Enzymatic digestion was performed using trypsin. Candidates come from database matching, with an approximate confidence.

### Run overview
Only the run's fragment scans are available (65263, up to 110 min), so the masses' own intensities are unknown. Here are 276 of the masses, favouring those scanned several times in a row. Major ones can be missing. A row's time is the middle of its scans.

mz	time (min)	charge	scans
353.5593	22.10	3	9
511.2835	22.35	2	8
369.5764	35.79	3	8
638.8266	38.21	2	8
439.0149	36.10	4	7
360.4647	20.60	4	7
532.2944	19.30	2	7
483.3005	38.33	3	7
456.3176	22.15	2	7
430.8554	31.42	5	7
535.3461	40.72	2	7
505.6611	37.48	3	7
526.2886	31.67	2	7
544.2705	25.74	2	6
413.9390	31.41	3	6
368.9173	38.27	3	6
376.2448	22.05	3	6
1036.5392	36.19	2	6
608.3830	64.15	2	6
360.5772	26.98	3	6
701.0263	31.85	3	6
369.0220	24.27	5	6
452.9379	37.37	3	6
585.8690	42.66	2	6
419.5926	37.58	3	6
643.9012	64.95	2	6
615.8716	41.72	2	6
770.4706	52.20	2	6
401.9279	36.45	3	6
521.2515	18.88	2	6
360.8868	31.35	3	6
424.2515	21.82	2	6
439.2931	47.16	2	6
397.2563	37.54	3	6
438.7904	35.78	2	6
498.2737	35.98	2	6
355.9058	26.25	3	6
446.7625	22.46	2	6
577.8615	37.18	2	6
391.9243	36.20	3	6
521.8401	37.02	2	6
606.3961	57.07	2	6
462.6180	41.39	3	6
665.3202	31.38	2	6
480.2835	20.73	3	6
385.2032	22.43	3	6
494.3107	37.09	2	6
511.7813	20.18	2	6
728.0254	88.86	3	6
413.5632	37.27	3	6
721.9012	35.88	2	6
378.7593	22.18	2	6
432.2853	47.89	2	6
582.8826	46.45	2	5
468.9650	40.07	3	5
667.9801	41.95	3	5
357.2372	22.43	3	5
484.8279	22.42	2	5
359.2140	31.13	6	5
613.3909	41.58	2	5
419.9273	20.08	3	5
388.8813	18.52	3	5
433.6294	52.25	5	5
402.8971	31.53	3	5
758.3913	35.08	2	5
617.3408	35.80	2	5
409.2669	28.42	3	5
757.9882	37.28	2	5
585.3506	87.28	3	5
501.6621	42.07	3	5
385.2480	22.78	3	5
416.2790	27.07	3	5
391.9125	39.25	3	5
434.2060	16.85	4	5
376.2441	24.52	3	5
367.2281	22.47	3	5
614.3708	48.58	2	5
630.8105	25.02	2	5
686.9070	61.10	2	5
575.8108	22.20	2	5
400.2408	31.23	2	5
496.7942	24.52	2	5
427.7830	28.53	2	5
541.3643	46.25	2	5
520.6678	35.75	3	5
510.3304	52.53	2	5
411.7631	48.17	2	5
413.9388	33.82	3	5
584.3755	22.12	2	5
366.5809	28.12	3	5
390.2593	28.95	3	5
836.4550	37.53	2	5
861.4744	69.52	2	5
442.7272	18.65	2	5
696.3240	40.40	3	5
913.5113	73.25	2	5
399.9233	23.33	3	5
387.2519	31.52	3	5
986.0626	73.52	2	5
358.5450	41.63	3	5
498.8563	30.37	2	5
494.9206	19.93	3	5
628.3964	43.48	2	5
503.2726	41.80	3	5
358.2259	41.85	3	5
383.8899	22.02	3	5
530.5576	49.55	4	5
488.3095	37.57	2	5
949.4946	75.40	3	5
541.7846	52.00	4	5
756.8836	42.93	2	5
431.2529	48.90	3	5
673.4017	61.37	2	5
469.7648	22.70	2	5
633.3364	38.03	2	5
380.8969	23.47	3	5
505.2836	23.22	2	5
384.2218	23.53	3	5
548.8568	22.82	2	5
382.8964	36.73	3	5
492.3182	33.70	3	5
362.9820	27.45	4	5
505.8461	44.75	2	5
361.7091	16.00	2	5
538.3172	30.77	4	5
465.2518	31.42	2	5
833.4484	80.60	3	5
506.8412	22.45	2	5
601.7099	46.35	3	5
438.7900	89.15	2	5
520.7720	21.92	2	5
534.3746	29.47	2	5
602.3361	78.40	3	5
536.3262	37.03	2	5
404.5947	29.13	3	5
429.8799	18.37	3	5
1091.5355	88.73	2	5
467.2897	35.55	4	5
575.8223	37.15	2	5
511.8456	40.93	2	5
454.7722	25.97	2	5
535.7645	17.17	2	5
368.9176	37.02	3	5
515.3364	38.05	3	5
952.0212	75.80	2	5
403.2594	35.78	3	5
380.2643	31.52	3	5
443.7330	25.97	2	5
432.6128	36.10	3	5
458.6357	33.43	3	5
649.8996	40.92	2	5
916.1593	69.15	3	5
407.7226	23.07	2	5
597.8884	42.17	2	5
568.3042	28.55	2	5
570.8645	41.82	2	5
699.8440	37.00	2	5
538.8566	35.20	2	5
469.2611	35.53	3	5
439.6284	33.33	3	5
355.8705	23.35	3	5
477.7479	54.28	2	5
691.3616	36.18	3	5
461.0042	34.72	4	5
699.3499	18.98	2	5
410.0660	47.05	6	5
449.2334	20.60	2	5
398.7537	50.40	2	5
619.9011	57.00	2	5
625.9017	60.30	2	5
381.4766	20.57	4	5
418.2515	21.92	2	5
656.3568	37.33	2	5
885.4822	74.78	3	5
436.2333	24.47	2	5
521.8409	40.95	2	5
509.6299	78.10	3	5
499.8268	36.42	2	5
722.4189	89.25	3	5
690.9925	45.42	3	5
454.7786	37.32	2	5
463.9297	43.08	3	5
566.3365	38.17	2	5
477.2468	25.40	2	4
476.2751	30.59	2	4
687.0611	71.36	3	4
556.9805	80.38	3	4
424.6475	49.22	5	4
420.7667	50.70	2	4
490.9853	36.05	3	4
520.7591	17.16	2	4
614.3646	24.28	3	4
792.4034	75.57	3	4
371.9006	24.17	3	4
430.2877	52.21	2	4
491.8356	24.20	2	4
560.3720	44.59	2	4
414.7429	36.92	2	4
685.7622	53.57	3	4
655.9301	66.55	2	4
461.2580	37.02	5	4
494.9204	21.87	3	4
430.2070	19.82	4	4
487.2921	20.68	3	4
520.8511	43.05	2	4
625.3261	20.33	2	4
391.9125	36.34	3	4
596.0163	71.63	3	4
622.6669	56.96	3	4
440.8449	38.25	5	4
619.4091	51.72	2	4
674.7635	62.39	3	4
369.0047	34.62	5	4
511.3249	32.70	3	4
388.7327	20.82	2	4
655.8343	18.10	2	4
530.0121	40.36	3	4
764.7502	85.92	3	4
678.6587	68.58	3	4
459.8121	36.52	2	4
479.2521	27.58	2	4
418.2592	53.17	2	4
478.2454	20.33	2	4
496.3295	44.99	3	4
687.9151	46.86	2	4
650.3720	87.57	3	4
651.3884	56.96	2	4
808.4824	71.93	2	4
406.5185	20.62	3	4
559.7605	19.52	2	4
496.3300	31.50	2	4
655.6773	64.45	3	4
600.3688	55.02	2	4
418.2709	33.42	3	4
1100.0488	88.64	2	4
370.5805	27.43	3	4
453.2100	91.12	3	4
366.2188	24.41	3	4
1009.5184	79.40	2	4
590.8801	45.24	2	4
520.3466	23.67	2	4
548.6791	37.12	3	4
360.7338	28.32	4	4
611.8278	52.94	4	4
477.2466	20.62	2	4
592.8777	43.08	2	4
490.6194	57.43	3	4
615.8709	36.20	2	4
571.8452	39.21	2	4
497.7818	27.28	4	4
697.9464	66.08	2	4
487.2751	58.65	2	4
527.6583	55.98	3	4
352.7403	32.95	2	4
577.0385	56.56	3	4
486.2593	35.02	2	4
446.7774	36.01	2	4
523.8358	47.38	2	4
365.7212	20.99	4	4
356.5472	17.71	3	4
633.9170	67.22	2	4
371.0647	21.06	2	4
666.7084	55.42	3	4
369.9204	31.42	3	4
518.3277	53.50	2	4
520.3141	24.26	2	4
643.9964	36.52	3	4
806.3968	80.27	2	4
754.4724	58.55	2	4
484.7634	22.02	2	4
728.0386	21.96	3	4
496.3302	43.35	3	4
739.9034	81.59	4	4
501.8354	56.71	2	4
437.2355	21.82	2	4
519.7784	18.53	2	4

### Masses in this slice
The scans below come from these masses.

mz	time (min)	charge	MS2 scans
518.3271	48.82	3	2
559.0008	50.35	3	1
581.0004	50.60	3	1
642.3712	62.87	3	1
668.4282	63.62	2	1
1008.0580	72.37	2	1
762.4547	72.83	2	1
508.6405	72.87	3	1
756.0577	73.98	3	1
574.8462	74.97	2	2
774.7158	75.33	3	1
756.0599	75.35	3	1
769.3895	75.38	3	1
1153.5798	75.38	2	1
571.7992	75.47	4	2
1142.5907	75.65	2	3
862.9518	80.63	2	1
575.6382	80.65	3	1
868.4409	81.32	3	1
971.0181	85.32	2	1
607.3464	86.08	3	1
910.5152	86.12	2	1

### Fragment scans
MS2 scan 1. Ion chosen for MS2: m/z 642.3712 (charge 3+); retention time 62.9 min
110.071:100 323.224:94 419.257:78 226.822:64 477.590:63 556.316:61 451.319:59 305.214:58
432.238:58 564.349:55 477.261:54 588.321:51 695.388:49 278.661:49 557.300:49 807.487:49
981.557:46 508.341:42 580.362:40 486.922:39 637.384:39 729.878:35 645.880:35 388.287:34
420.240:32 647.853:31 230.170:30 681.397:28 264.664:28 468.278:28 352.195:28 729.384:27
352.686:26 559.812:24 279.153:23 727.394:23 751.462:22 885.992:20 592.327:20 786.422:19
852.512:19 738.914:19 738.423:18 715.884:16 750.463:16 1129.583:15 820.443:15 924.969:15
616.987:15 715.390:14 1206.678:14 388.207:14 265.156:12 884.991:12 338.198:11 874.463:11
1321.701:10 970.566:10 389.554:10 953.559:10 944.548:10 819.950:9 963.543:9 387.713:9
Ranked matches:
- (tmtpro)-YLLGTEHGIQ(deam)GK(tmtpro), almost certain
Identified fragments: 451.319 y1 | 508.341 y2 | 637.384 y3 | 750.463 y4 | 807.487 y5 | 944.548 y6 | 468.278 b1 | 751.462 b4 | 852.512 b5 | 981.557 b6 | 559.812 b7 2+ | 588.321 b8 2+ | 963.543 b6-H2O | 729.384 b11-NH3 2+ | 953.559 a6 | 110.071 immonium H | 305.214 whole tag

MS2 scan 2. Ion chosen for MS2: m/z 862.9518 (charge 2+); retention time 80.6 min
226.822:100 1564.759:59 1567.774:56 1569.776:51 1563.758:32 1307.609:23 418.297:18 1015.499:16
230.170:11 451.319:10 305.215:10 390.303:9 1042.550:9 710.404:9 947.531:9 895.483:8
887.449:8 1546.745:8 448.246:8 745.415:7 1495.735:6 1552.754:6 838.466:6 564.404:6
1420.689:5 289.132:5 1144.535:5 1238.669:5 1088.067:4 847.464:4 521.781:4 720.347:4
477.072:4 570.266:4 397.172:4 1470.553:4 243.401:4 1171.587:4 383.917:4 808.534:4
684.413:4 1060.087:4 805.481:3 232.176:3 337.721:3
Ranked matches:
- (tmtpro)-LYEQGFITYMR, almost certain
Identified fragments: 570.266 y4 | 887.449 y7 | 1015.499 y8 | 1144.535 y9 | 1307.609 y10 | 418.297 b1 | 710.404 b3 | 838.466 b4 | 895.483 b5 | 1042.550 b6 | 289.132 y2-NH3 | 1238.669 b8-H2O | 390.303 a1 | 305.215 whole tag

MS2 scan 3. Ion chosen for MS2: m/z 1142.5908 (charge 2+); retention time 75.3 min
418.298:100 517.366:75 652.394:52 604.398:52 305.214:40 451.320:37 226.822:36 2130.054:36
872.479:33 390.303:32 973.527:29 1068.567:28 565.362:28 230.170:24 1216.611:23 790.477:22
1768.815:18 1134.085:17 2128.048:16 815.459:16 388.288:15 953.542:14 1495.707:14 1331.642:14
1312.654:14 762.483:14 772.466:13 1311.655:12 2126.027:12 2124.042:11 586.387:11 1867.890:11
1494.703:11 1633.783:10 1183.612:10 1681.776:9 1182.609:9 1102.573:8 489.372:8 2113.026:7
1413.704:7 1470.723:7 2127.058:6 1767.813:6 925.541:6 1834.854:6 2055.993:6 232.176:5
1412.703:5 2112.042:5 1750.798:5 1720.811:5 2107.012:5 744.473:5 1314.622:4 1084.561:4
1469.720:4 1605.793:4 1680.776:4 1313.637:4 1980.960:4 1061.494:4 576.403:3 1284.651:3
Ranked matches:
- (tmtpro)-LVSWYDNETGYSNK(tmtpro), almost certain
Identified fragments: 451.320 y1 | 565.362 y2 | 652.394 y3 | 815.459 y4 | 872.479 y5 | 973.527 y6 | 1102.573 y7 | 1216.611 y8 | 1331.642 y9 | 1494.703 y10 | 1680.776 y11 | 1767.813 y12 | 418.298 b1 | 517.366 b2 | 604.398 b3 | 790.477 b4 | 953.542 b5 | 1068.567 b6 | 1182.609 b7 | 1311.655 b8 | 1412.703 b9 | 1469.720 b10 | 1084.561 y7-H2O | 1313.637 y9-H2O | 1314.622 y9-NH3 | 1750.798 y12-NH3 | 586.387 b3-H2O | 772.466 b4-H2O | 390.303 a1 | 489.372 a2 | 576.403 a3 | 762.483 a4 | 925.541 a5 | 1134.085 prec-NH3 2+ | 305.214 whole tag | 1183.612 b7 isotope | 1312.654 b8 isotope | 1413.704 b9 isotope | 1470.723 b10 isotope | 1495.707 y10 isotope

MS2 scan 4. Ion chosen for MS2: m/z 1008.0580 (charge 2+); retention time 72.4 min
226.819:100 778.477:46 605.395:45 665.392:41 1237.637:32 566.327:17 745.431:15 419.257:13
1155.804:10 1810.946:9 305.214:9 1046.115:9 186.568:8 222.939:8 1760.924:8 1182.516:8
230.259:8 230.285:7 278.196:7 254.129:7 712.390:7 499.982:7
Ranked matches:
- (tmtpro)-NFVIPSESMTPGK(tmtpro), highly likely
Identified fragments: 605.395 y3 | 1237.637 y9 | 419.257 b1 | 566.327 b2 | 665.392 b3 | 778.477 b4 | 305.214 whole tag

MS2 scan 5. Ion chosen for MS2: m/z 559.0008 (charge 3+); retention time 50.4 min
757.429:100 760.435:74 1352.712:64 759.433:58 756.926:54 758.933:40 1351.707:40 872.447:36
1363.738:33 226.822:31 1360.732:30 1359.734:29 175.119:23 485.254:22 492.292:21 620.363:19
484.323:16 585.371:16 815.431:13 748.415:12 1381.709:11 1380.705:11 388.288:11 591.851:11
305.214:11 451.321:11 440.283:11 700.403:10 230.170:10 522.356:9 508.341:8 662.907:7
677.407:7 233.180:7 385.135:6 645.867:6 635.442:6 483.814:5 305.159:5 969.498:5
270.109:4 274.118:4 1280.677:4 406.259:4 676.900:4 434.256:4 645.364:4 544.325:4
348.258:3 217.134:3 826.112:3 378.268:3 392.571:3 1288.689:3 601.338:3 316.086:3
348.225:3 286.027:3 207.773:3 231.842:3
Ranked matches:
- (tmtpro)-TQK(tmtpro)SEGLFR as its M+1 isotope, more likely than not
Identified fragments: 175.119 y1 | 492.292 y4 | 406.259 b1 | 483.814 b3 2+ | 591.851 b5 2+ | 620.363 b6 2+ | 676.900 b7 2+ | 305.159 y2-NH3 | 378.268 a1 | 305.214 whole tag | 677.407 b7 2+ isotope

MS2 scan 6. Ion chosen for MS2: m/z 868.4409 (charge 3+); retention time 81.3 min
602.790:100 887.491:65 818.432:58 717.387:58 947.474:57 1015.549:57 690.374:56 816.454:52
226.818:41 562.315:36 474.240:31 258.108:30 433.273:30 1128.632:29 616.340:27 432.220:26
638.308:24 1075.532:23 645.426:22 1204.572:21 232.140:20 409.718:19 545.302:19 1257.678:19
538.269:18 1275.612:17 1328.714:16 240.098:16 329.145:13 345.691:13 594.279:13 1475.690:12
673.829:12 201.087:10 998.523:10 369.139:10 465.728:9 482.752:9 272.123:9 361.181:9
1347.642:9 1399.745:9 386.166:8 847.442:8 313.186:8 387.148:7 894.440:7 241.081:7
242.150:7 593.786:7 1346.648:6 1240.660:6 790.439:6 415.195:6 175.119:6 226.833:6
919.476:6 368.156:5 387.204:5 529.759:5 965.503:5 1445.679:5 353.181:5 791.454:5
Ranked matches:
- (tmtpro)-QEQQEQEAAELQAVTAIAEGR, highly likely
Identified fragments: 175.119 y1 | 232.140 y2 | 361.181 y3 | 432.220 y4 | 545.302 y5 | 616.340 y6 | 717.387 y7 | 816.454 y8 | 887.491 y9 | 1015.549 y10 | 1128.632 y11 | 1257.678 y12 | 1328.714 y13 | 1399.745 y14 | 433.273 b1 | 562.315 b2 | 690.374 b3 | 818.432 b4 | 947.474 b5 | 1075.532 b6 | 1204.572 b7 | 1275.612 b8 | 1346.648 b9 | 1475.690 b10 | 415.195 y4-NH3 | 998.523 y10-NH3 | 1240.660 y12-NH3 | 790.439 a4 | 919.476 a5 | 201.087 int EA | 240.098 int EQ-H2O | 242.150 int LQ | 258.108 int EQ | 272.123 int EAA | 313.186 int LQA | 329.145 int QEA | 368.156 int EQQ-H2O | 369.139 int EQE-H2O | 386.166 int EQQ | 387.148 int EQE | 1347.642 b9 isotope

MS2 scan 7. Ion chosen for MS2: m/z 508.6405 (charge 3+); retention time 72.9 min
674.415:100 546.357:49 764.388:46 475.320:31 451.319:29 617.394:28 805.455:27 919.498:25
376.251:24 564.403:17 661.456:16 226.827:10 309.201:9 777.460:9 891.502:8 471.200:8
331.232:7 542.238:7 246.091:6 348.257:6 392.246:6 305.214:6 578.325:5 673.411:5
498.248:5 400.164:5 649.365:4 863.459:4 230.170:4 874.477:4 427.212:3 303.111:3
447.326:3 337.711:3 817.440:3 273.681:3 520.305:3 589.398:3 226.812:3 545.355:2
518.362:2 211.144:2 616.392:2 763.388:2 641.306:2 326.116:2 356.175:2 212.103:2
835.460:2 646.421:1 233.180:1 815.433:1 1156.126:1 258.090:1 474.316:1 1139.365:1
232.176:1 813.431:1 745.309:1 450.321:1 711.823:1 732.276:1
Ranked matches:
- (tmtpro)-SWADVPLK(tmtpro), almost certain
Identified fragments: 451.319 y1 | 564.403 y2 | 661.456 y3 | 331.232 y3 2+ | 392.246 b1 | 578.325 b2 | 649.365 b3 | 764.388 b4 | 863.459 b5 | 835.460 a5 | 305.214 whole tag

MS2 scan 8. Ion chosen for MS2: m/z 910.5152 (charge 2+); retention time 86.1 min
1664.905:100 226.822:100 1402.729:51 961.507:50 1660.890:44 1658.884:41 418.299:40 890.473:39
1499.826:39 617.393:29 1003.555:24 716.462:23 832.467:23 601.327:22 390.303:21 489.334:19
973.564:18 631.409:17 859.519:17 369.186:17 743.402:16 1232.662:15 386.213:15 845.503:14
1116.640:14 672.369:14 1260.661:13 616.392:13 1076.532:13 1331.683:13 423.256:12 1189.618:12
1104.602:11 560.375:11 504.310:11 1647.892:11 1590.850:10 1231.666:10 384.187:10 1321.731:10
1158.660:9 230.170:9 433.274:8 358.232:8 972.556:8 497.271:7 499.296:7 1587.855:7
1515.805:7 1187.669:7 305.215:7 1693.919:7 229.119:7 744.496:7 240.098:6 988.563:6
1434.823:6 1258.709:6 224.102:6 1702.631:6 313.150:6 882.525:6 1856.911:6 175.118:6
Ranked matches:
- (tmtpro)-IAAALDELGYIPNR, almost certain
Identified fragments: 175.118 y1 | 386.213 y3 | 499.296 y4 | 832.467 y7 | 961.507 y8 | 1076.532 y9 | 1189.618 y10 | 1260.661 y11 | 1331.683 y12 | 1402.729 y13 | 418.299 b1 | 489.334 b2 | 560.375 b3 | 631.409 b4 | 744.496 b5 | 859.519 b6 | 988.563 b7 | 1158.660 b9 | 1321.731 b10 | 1434.823 b11 | 369.186 y3-NH3 | 390.303 a1 | 305.215 whole tag
Further peaks fit a co-eluting peptide: (tmtpro)-QALVEQMQPGSAALIFAAPEVTR (3+, m/z 911.16): 504.310 b2 | 601.327 y5 | 617.393 b3 | 672.369 y6 | 716.462 b4 | 743.402 y7 | 845.503 b5 | 890.473 y8 | 973.564 b6 | 1003.555 y9 | 1104.602 b7 | 1116.640 y10 | 1187.669 y11 | 1232.662 b8 | 1258.709 y12 | 1499.826 y15

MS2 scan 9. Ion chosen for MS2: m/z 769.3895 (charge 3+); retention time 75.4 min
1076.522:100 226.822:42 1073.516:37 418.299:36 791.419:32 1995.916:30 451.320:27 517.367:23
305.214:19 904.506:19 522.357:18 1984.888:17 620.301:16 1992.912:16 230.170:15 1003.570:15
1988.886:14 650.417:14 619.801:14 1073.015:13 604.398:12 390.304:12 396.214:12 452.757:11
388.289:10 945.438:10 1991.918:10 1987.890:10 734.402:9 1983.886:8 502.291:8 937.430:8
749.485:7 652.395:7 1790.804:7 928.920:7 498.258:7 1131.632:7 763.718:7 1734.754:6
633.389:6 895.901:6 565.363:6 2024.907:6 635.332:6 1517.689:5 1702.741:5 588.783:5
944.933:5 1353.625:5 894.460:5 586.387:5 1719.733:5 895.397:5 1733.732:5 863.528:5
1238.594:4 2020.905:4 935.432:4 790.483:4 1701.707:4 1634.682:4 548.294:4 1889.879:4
Ranked matches: no reliable match

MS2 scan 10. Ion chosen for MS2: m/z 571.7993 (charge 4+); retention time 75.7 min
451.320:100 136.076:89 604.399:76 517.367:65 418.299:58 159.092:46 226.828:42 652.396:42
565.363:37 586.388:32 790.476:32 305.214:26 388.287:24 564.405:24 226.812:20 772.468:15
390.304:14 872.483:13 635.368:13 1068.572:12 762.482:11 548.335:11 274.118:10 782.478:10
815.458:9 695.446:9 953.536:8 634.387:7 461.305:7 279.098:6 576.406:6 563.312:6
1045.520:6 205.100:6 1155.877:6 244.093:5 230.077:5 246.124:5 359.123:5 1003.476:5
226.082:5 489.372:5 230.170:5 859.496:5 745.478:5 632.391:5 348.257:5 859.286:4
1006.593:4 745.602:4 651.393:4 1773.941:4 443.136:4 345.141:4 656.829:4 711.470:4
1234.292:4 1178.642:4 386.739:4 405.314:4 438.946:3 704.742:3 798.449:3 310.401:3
The same neutral mass as scan 3, in a different charge state and at about the same time. The peaks in common include scan 3's b4, b5, b6, y1, y2, y3, y4 and y5.
Ranked matches:
- (tmtpro)-LVSWYDNETGYSNK(tmtpro), almost certain
Identified fragments: 451.320 y1 | 565.363 y2 | 652.396 y3 | 815.458 y4 | 872.483 y5 | 418.299 b1 | 517.367 b2 | 604.399 b3 | 790.476 b4 | 953.536 b5 | 1068.572 b6 | 548.335 y2-NH3 | 634.387 y3-H2O | 635.368 y3-NH3 | 586.388 b3-H2O | 772.468 b4-H2O | 390.304 a1 | 489.372 a2 | 576.406 a3 | 762.482 a4 | 226.082 int NE-H2O | 230.077 int DN | 244.093 int NE | 246.124 int SW-CO | 274.118 int SW | 279.098 int YD | 345.141 int NET | 359.123 int DNE | 136.076 immonium Y | 159.092 immonium W | 305.214 whole tag

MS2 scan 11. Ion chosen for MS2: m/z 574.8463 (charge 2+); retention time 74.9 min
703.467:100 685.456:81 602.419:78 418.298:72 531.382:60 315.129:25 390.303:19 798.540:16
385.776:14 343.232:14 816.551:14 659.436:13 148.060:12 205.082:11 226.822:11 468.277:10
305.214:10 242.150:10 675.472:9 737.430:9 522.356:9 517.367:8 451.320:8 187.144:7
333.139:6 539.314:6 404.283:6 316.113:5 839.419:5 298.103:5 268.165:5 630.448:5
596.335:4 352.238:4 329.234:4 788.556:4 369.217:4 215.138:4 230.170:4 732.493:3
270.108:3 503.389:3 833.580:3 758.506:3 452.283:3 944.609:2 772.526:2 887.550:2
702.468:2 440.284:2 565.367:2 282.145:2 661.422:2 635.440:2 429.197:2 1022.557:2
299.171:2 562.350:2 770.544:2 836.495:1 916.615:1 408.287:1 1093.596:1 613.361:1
Ranked matches:
- (tmtpro)-IIATLQGE, almost certain
Identified fragments: 148.060 y1 | 205.082 y2 | 333.139 y3 | 418.298 b1 | 531.382 b2 | 602.419 b3 | 703.467 b4 | 816.551 b5 | 944.609 b6 | 315.129 y3-H2O | 316.113 y3-NH3 | 429.197 y4-NH3 | 685.456 b4-H2O | 798.540 b5-H2O | 390.303 a1 | 503.389 a2 | 675.472 a4 | 788.556 a5 | 916.615 a6 | 187.144 int TL-CO | 215.138 int TL | 242.150 int LQ | 299.171 int LQG | 305.214 whole tag

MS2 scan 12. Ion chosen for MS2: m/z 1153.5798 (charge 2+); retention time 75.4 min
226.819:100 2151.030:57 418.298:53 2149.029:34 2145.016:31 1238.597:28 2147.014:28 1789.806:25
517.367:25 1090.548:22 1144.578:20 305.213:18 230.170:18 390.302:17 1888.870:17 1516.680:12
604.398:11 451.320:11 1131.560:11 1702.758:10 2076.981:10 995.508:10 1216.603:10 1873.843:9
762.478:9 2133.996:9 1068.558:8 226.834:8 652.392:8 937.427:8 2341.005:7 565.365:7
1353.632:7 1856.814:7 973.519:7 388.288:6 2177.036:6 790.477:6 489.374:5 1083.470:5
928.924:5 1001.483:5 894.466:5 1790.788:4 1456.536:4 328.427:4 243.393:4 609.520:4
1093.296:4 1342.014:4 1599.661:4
Relative to scan 10, the neutral mass is about 21.98 Da heavier. The peaks in common include that scan's b1, b2, b3, b4, b6, y1, y2 and y3.
Ranked matches:
- (tmtpro)-LVSWYDNETGYSNK(tmtpro) + a sodium ion in place of a proton (+21.982 Da) (site open), highly likely
Identified fragments: 451.320 y1 | 565.365 y2 | 652.392 y3 | 973.519 y6 | 1238.597 y8 | 1353.632 y9 | 1516.680 y10 | 1702.758 y11 | 1789.806 y12 | 1888.870 y13 | 418.298 b1 | 517.367 b2 | 604.398 b3 | 790.477 b4 | 1068.558 b6 | 390.302 a1 | 489.374 a2 | 762.478 a4 | 1144.578 prec-H2O 2+ | 305.213 whole tag

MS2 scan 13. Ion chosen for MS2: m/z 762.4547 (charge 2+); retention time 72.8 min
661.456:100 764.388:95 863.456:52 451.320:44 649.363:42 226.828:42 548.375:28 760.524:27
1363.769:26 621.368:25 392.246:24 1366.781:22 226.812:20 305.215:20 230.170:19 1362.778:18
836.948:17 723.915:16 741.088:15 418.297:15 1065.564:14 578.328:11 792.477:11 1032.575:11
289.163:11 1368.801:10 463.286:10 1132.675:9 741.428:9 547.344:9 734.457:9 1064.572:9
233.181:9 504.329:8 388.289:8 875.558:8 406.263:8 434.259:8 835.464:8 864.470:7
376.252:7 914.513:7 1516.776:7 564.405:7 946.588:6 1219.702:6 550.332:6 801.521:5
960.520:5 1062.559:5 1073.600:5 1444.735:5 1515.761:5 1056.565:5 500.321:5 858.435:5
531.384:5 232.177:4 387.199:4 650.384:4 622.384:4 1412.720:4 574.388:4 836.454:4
The same neutral mass as scan 7, at another charge and at about the same time. Recurring here: scan 7's b1, b2, b3, b4, b5, y1, y2 and y3.
Ranked matches:
- (tmtpro)-SWADVPLK(tmtpro), almost certain
Identified fragments: 451.320 y1 | 564.405 y2 | 661.456 y3 | 760.524 y4 | 875.558 y5 | 946.588 y6 | 1132.675 y7 | 392.246 b1 | 578.328 b2 | 649.363 b3 | 764.388 b4 | 863.456 b5 | 960.520 b6 | 1073.600 b7 | 550.332 a2 | 621.368 a3 | 835.464 a5 | 305.215 whole tag

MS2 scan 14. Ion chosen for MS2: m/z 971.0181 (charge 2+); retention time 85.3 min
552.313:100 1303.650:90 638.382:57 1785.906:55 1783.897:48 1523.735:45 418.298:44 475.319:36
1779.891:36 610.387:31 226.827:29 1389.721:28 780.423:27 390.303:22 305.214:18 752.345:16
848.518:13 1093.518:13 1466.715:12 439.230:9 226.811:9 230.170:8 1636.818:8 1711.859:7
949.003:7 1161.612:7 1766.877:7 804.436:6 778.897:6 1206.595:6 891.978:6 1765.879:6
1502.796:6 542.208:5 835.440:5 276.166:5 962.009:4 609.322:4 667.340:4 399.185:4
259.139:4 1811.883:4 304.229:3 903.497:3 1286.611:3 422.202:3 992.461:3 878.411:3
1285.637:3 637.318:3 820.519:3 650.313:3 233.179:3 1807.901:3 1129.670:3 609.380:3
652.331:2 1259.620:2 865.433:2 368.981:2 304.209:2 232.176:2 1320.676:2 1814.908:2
Ranked matches:
- (tmtpro)-LGYPITD(-h2o)DLDIYTR, about even
- (tmtpro)-LGYPITDD(-h2o)LDIYTR, less likely
- (tmtpro)-LGYPIT(-h2o)DDLDIYTR, less likely
The site of the modification is ambiguous.
Identified fragments (best match): 276.166 y2 | 439.230 y3 | 552.313 y4 | 667.340 y5 | 780.423 y6 | 992.461 y8 | 1093.518 y9 | 1206.595 y10 | 1303.650 y11 | 652.331 y11 2+ | 1466.715 y12 | 1523.735 y13 | 418.298 b1 | 475.319 b2 | 638.382 b3 | 848.518 b5 | 1161.612 b8 | 1389.721 b10 | 1502.796 b11 | 259.139 y2-NH3 | 422.202 y3-NH3 | 650.313 y5-NH3 | 1285.637 y11-H2O | 390.303 a1 | 610.387 a3 | 820.519 a5 | 962.009 prec-H2O 2+ | 637.318 int PITD(-h2o)DL | 305.214 whole tag

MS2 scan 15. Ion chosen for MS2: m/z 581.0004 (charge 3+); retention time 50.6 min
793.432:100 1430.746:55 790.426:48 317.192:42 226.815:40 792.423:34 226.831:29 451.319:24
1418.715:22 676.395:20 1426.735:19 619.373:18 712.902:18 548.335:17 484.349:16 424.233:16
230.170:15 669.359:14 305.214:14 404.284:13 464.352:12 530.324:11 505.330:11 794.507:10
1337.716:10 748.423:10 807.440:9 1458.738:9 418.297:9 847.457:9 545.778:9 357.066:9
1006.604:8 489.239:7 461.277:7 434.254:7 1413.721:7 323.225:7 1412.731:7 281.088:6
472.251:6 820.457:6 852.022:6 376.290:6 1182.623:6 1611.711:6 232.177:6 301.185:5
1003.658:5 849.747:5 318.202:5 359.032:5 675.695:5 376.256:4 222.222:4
Ranked matches:
- (tmtpro)-VTWEK(tmtpro)GDAAR, highly likely
Identified fragments: 317.192 y3 | 489.239 y5 | 461.277 y6 2+ | 1337.716 y9 | 669.359 y9 2+ | 404.284 b1 | 505.330 b2 | 820.457 b4 | 712.902 b7 2+ | 748.423 b8 2+ | 376.290 a1 | 305.214 whole tag

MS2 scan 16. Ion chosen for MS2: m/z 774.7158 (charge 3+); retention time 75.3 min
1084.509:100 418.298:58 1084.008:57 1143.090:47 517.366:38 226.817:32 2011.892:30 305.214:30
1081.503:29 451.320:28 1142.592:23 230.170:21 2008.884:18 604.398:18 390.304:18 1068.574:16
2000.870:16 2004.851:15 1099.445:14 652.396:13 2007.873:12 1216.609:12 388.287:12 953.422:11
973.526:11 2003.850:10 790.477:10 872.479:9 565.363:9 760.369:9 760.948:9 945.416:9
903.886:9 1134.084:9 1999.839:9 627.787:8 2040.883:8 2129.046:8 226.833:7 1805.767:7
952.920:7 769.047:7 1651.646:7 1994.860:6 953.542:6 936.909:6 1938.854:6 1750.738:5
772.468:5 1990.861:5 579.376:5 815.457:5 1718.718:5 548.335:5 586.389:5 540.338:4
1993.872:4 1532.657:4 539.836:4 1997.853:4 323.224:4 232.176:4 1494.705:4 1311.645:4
Against scan 10, the neutral mass is about 37.96 Da heavier. The peaks in common include scan 10's b4, b5, b6, y1, y2, y3, y4 and y5.
Ranked matches:
- (tmtpro)-LVSWYDNETGYSNK(tmtpro), carrying a potassium ion in place of a proton (+37.956 Da) at an undetermined site, highly likely
Identified fragments: 451.320 y1 | 565.363 y2 | 652.396 y3 | 815.457 y4 | 872.479 y5 | 973.526 y6 | 627.787 y8 2+ | 1532.657 y10 | 1805.767 y12 | 952.920 y13 2+ | 418.298 b1 | 517.366 b2 | 604.398 b3 | 790.477 b4 | 953.542 b5 | 1068.574 b6 | 548.335 y2-NH3 | 586.389 b3-H2O | 772.468 b4-H2O | 390.304 a1 | 305.214 whole tag | 953.422 y13 2+ isotope

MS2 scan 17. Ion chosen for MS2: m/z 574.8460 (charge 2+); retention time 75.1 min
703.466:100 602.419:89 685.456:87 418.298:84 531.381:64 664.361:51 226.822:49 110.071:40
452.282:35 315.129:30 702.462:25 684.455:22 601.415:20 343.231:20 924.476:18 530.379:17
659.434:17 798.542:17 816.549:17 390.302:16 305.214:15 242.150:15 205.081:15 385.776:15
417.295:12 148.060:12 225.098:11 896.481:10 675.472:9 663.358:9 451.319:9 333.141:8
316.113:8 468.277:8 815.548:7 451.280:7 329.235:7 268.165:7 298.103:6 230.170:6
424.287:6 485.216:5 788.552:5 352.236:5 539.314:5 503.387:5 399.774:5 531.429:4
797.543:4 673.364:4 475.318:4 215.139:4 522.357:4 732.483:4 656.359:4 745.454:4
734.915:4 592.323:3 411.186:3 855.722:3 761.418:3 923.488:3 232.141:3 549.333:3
Same precursor as scan 11 and at about the same time. Shared peaks include scan 11's b1, b2, b3, b4, b5, y1, y2 and y3.
Ranked matches:
- (tmtpro)-IIATLQGE, almost certain
Identified fragments: 148.060 y1 | 205.081 y2 | 333.141 y3 | 418.298 b1 | 531.381 b2 | 602.419 b3 | 703.466 b4 | 816.549 b5 | 315.129 y3-H2O | 316.113 y3-NH3 | 685.456 b4-H2O | 798.542 b5-H2O | 390.302 a1 | 503.387 a2 | 675.472 a4 | 788.552 a5 | 215.139 int TL | 242.150 int LQ | 305.214 whole tag

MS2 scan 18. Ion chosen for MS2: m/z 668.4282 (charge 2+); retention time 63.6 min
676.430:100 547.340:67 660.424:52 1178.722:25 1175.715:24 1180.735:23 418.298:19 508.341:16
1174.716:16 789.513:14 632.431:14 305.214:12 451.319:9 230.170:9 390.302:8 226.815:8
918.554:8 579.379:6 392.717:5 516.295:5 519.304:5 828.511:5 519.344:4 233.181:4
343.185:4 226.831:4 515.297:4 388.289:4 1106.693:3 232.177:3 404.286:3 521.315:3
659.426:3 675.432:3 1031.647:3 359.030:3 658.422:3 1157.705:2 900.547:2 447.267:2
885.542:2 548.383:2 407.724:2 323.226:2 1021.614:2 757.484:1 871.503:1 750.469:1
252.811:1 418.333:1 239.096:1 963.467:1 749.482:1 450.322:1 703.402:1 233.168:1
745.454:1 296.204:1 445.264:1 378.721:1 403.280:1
Ranked matches:
- (tmtpro)-LQ(deam)IPAGK(tmtpro), almost certain
Identified fragments: 451.319 y1 | 508.341 y2 | 579.379 y3 | 676.430 y4 | 789.513 y5 | 918.554 y6 | 418.298 b1 | 547.340 b2 | 660.424 b3 | 757.484 b4 | 828.511 b5 | 885.542 b6 | 658.422 y4-H2O | 390.302 a1 | 519.344 a2 | 632.431 a3 | 659.426 prec-H2O 2+ | 305.214 whole tag

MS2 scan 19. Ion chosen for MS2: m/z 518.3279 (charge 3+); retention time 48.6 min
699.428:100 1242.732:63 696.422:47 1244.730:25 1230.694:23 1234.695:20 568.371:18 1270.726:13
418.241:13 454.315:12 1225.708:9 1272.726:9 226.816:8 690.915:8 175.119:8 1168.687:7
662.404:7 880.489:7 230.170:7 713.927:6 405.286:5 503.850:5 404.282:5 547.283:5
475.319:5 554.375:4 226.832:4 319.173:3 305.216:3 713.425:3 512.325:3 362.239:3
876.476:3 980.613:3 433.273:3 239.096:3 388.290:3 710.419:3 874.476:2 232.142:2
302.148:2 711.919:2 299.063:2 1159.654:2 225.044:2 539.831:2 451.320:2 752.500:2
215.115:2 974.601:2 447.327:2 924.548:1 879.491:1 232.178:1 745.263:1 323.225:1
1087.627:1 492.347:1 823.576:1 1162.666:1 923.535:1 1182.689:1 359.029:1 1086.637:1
Ranked matches:
- (tmtpro)-GIK(tmtpro)VEVSGR, almost certain
Identified fragments: 175.119 y1 | 232.142 y2 | 319.173 y3 | 418.241 y4 | 547.283 y5 | 539.831 y7 2+ | 362.239 b1 | 475.319 b2 | 454.315 b3 2+ | 503.850 b4 2+ | 568.371 b5 2+ | 215.115 y2-NH3 | 302.148 y3-NH3 | 447.327 a2 | 512.325 prec-H2O 3+ | 305.216 whole tag

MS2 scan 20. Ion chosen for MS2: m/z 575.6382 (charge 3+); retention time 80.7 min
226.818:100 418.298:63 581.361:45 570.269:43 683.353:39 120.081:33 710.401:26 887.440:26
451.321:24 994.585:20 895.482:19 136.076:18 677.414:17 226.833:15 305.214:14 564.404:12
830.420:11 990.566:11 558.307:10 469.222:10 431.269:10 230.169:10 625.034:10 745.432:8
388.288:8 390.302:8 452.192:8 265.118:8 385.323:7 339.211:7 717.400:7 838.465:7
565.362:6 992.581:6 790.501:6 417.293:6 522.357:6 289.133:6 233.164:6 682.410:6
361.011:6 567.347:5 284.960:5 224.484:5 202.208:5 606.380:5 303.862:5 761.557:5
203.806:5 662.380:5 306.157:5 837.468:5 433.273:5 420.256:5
Same neutral mass as scan 2, at another charge and at about the same time. The peaks in common include scan 2's b1, b3, b4, b5, y4 and y7.
Ranked matches:
- (tmtpro)-LYEQGFITYMR, almost certain
Identified fragments: 306.157 y2 | 469.222 y3 | 570.269 y4 | 683.353 y5 | 830.420 y6 | 887.440 y7 | 418.298 b1 | 581.361 b2 | 710.401 b3 | 838.465 b4 | 895.482 b5 | 289.133 y2-NH3 | 452.192 y3-NH3 | 390.302 a1 | 682.410 a3 | 265.118 int TY | 120.081 immonium F | 136.076 immonium Y | 305.214 whole tag

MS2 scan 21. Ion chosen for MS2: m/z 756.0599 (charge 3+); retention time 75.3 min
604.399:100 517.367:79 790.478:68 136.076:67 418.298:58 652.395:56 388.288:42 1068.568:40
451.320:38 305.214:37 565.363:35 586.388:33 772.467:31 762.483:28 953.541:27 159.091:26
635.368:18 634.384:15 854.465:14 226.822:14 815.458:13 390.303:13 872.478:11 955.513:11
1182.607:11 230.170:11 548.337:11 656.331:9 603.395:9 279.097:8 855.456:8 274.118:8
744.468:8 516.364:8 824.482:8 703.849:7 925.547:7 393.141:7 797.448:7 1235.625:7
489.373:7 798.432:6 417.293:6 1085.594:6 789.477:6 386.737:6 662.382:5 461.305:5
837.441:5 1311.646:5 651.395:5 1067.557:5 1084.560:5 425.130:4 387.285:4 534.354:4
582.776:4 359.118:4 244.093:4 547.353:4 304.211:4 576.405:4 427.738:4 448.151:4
Ranked matches: no peptide assigned

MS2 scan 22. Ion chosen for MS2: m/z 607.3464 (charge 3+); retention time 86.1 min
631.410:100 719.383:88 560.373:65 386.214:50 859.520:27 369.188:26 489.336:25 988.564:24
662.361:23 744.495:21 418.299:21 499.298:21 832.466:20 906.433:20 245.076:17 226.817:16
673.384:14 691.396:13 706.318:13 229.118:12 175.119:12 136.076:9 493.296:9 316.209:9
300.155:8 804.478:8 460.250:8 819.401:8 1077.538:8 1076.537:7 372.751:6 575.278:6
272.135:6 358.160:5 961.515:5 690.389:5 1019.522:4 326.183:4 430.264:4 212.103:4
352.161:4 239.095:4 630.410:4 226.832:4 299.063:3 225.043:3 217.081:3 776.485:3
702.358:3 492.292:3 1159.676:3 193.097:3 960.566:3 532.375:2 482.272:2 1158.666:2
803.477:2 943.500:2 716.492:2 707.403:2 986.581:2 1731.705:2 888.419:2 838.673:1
The same neutral mass as scan 8, at another charge and at about the same time. Shared peaks include scan 8's b7, b9, y1, y3, y4, y7, y8 and y9.
Ranked matches:
- (tmtpro)-IAAALDELGYIPNR, almost certain
Identified fragments: 175.119 y1 | 386.214 y3 | 499.298 y4 | 662.361 y5 | 719.383 y6 | 832.466 y7 | 961.515 y8 | 1076.537 y9 | 418.299 b1 | 489.336 b2 | 560.373 b3 | 631.410 b4 | 744.495 b5 | 859.520 b6 | 988.564 b7 | 1158.666 b9 | 272.135 y2-NH3 | 369.188 y3-NH3 | 482.272 y4-NH3 | 702.358 y6-NH3 | 943.500 y8-H2O | 532.375 a3 | 960.566 a7 | 212.103 int PN | 217.081 int DE-CO | 229.118 int LD | 245.076 int DE | 300.155 int ALD | 358.160 int LDE | 136.076 immonium Y | 1077.538 y9 isotope | 1159.676 b9 isotope
Further peaks fit a co-eluting peptide: (tmtpro)-STPTLLSLMDEGVR (3+, m/z 608.34): 460.250 y4 | 493.296 b2 | 575.278 y5 | 691.396 b4 | 706.318 y6 | 804.478 b5 | 819.401 y7 | 906.433 y8 | 1019.522 y9

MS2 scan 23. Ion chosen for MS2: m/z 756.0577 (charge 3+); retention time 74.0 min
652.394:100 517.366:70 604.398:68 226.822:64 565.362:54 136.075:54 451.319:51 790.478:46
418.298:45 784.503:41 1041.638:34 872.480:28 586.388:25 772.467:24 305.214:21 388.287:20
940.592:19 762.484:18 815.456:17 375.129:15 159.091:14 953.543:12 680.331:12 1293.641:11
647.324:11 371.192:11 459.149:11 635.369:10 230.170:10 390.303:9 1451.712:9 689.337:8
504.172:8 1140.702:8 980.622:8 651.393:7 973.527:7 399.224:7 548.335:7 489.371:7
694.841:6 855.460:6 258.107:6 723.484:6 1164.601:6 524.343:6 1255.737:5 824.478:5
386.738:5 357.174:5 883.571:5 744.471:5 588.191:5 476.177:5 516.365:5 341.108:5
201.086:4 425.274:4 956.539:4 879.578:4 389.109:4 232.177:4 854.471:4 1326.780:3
Compared with scan 3, the neutral mass is about 18.02 Da lighter. The peaks in common include scan 3's b4, b5, y1, y2, y3, y4, y5 and y6. Shifted by that mass: that scan's b7 to 1164.601, b8 to 1293.641, b10 to 1451.712.
Ranked matches:
- (tmtpro)-LVSWYD(-h2o)NETGYSNK(tmtpro), highly likely
Identified fragments: 451.319 y1 | 565.362 y2 | 652.394 y3 | 815.456 y4 | 872.480 y5 | 973.527 y6 | 418.298 b1 | 517.366 b2 | 604.398 b3 | 790.478 b4 | 953.543 b5 | 1164.601 b7 | 1293.641 b8 | 1451.712 b10 | 548.335 y2-NH3 | 635.369 y3-NH3 | 399.224 y4-H2O 2+ | 854.471 y5-H2O | 855.460 y5-NH3 | 586.388 b3-H2O | 772.467 b4-H2O | 390.303 a1 | 489.371 a2 | 762.484 a4 | 341.108 int D(-h2o)NE | 375.129 int YD(-h2o)N | 504.172 int YD(-h2o)NE | 136.075 immonium Y | 159.091 immonium W | 305.214 whole tag

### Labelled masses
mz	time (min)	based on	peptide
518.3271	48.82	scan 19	(tmtpro)-GIK(tmtpro)VEVSGR
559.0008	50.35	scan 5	(tmtpro)-TQK(tmtpro)SEGLFR as its M+1 isotope (uncertain)
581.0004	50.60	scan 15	(tmtpro)-VTWEK(tmtpro)GDAAR
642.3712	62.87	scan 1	(tmtpro)-YLLGTEHGIQ(deam)GK(tmtpro)
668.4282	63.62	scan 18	(tmtpro)-LQ(deam)IPAGK(tmtpro)
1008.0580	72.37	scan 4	(tmtpro)-NFVIPSESMTPGK(tmtpro)
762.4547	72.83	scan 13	(tmtpro)-SWADVPLK(tmtpro)
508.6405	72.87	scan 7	(tmtpro)-SWADVPLK(tmtpro)
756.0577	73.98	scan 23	(tmtpro)-LVSWYD(-h2o)NETGYSNK(tmtpro)
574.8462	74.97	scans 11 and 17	(tmtpro)-IIATLQGE
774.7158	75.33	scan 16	(tmtpro)-LVSWYDNETGYSNK(tmtpro), carrying a potassium ion in place of a proton (+37.956 Da) at an undetermined site
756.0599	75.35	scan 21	not assigned
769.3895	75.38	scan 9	not assigned
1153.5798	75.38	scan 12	(tmtpro)-LVSWYDNETGYSNK(tmtpro) + a sodium ion in place of a proton (+21.982 Da) (site open)
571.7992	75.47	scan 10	(tmtpro)-LVSWYDNETGYSNK(tmtpro)
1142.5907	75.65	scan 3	(tmtpro)-LVSWYDNETGYSNK(tmtpro)
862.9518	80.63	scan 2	(tmtpro)-LYEQGFITYMR
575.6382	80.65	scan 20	(tmtpro)-LYEQGFITYMR
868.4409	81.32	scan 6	(tmtpro)-QEQQEQEAAELQAVTAIAEGR
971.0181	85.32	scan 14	(tmtpro)-LGYPITD(-h2o)DLDIYTR (site uncertain)
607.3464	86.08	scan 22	(tmtpro)-IAAALDELGYIPNR
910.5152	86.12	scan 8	(tmtpro)-IAAALDELGYIPNR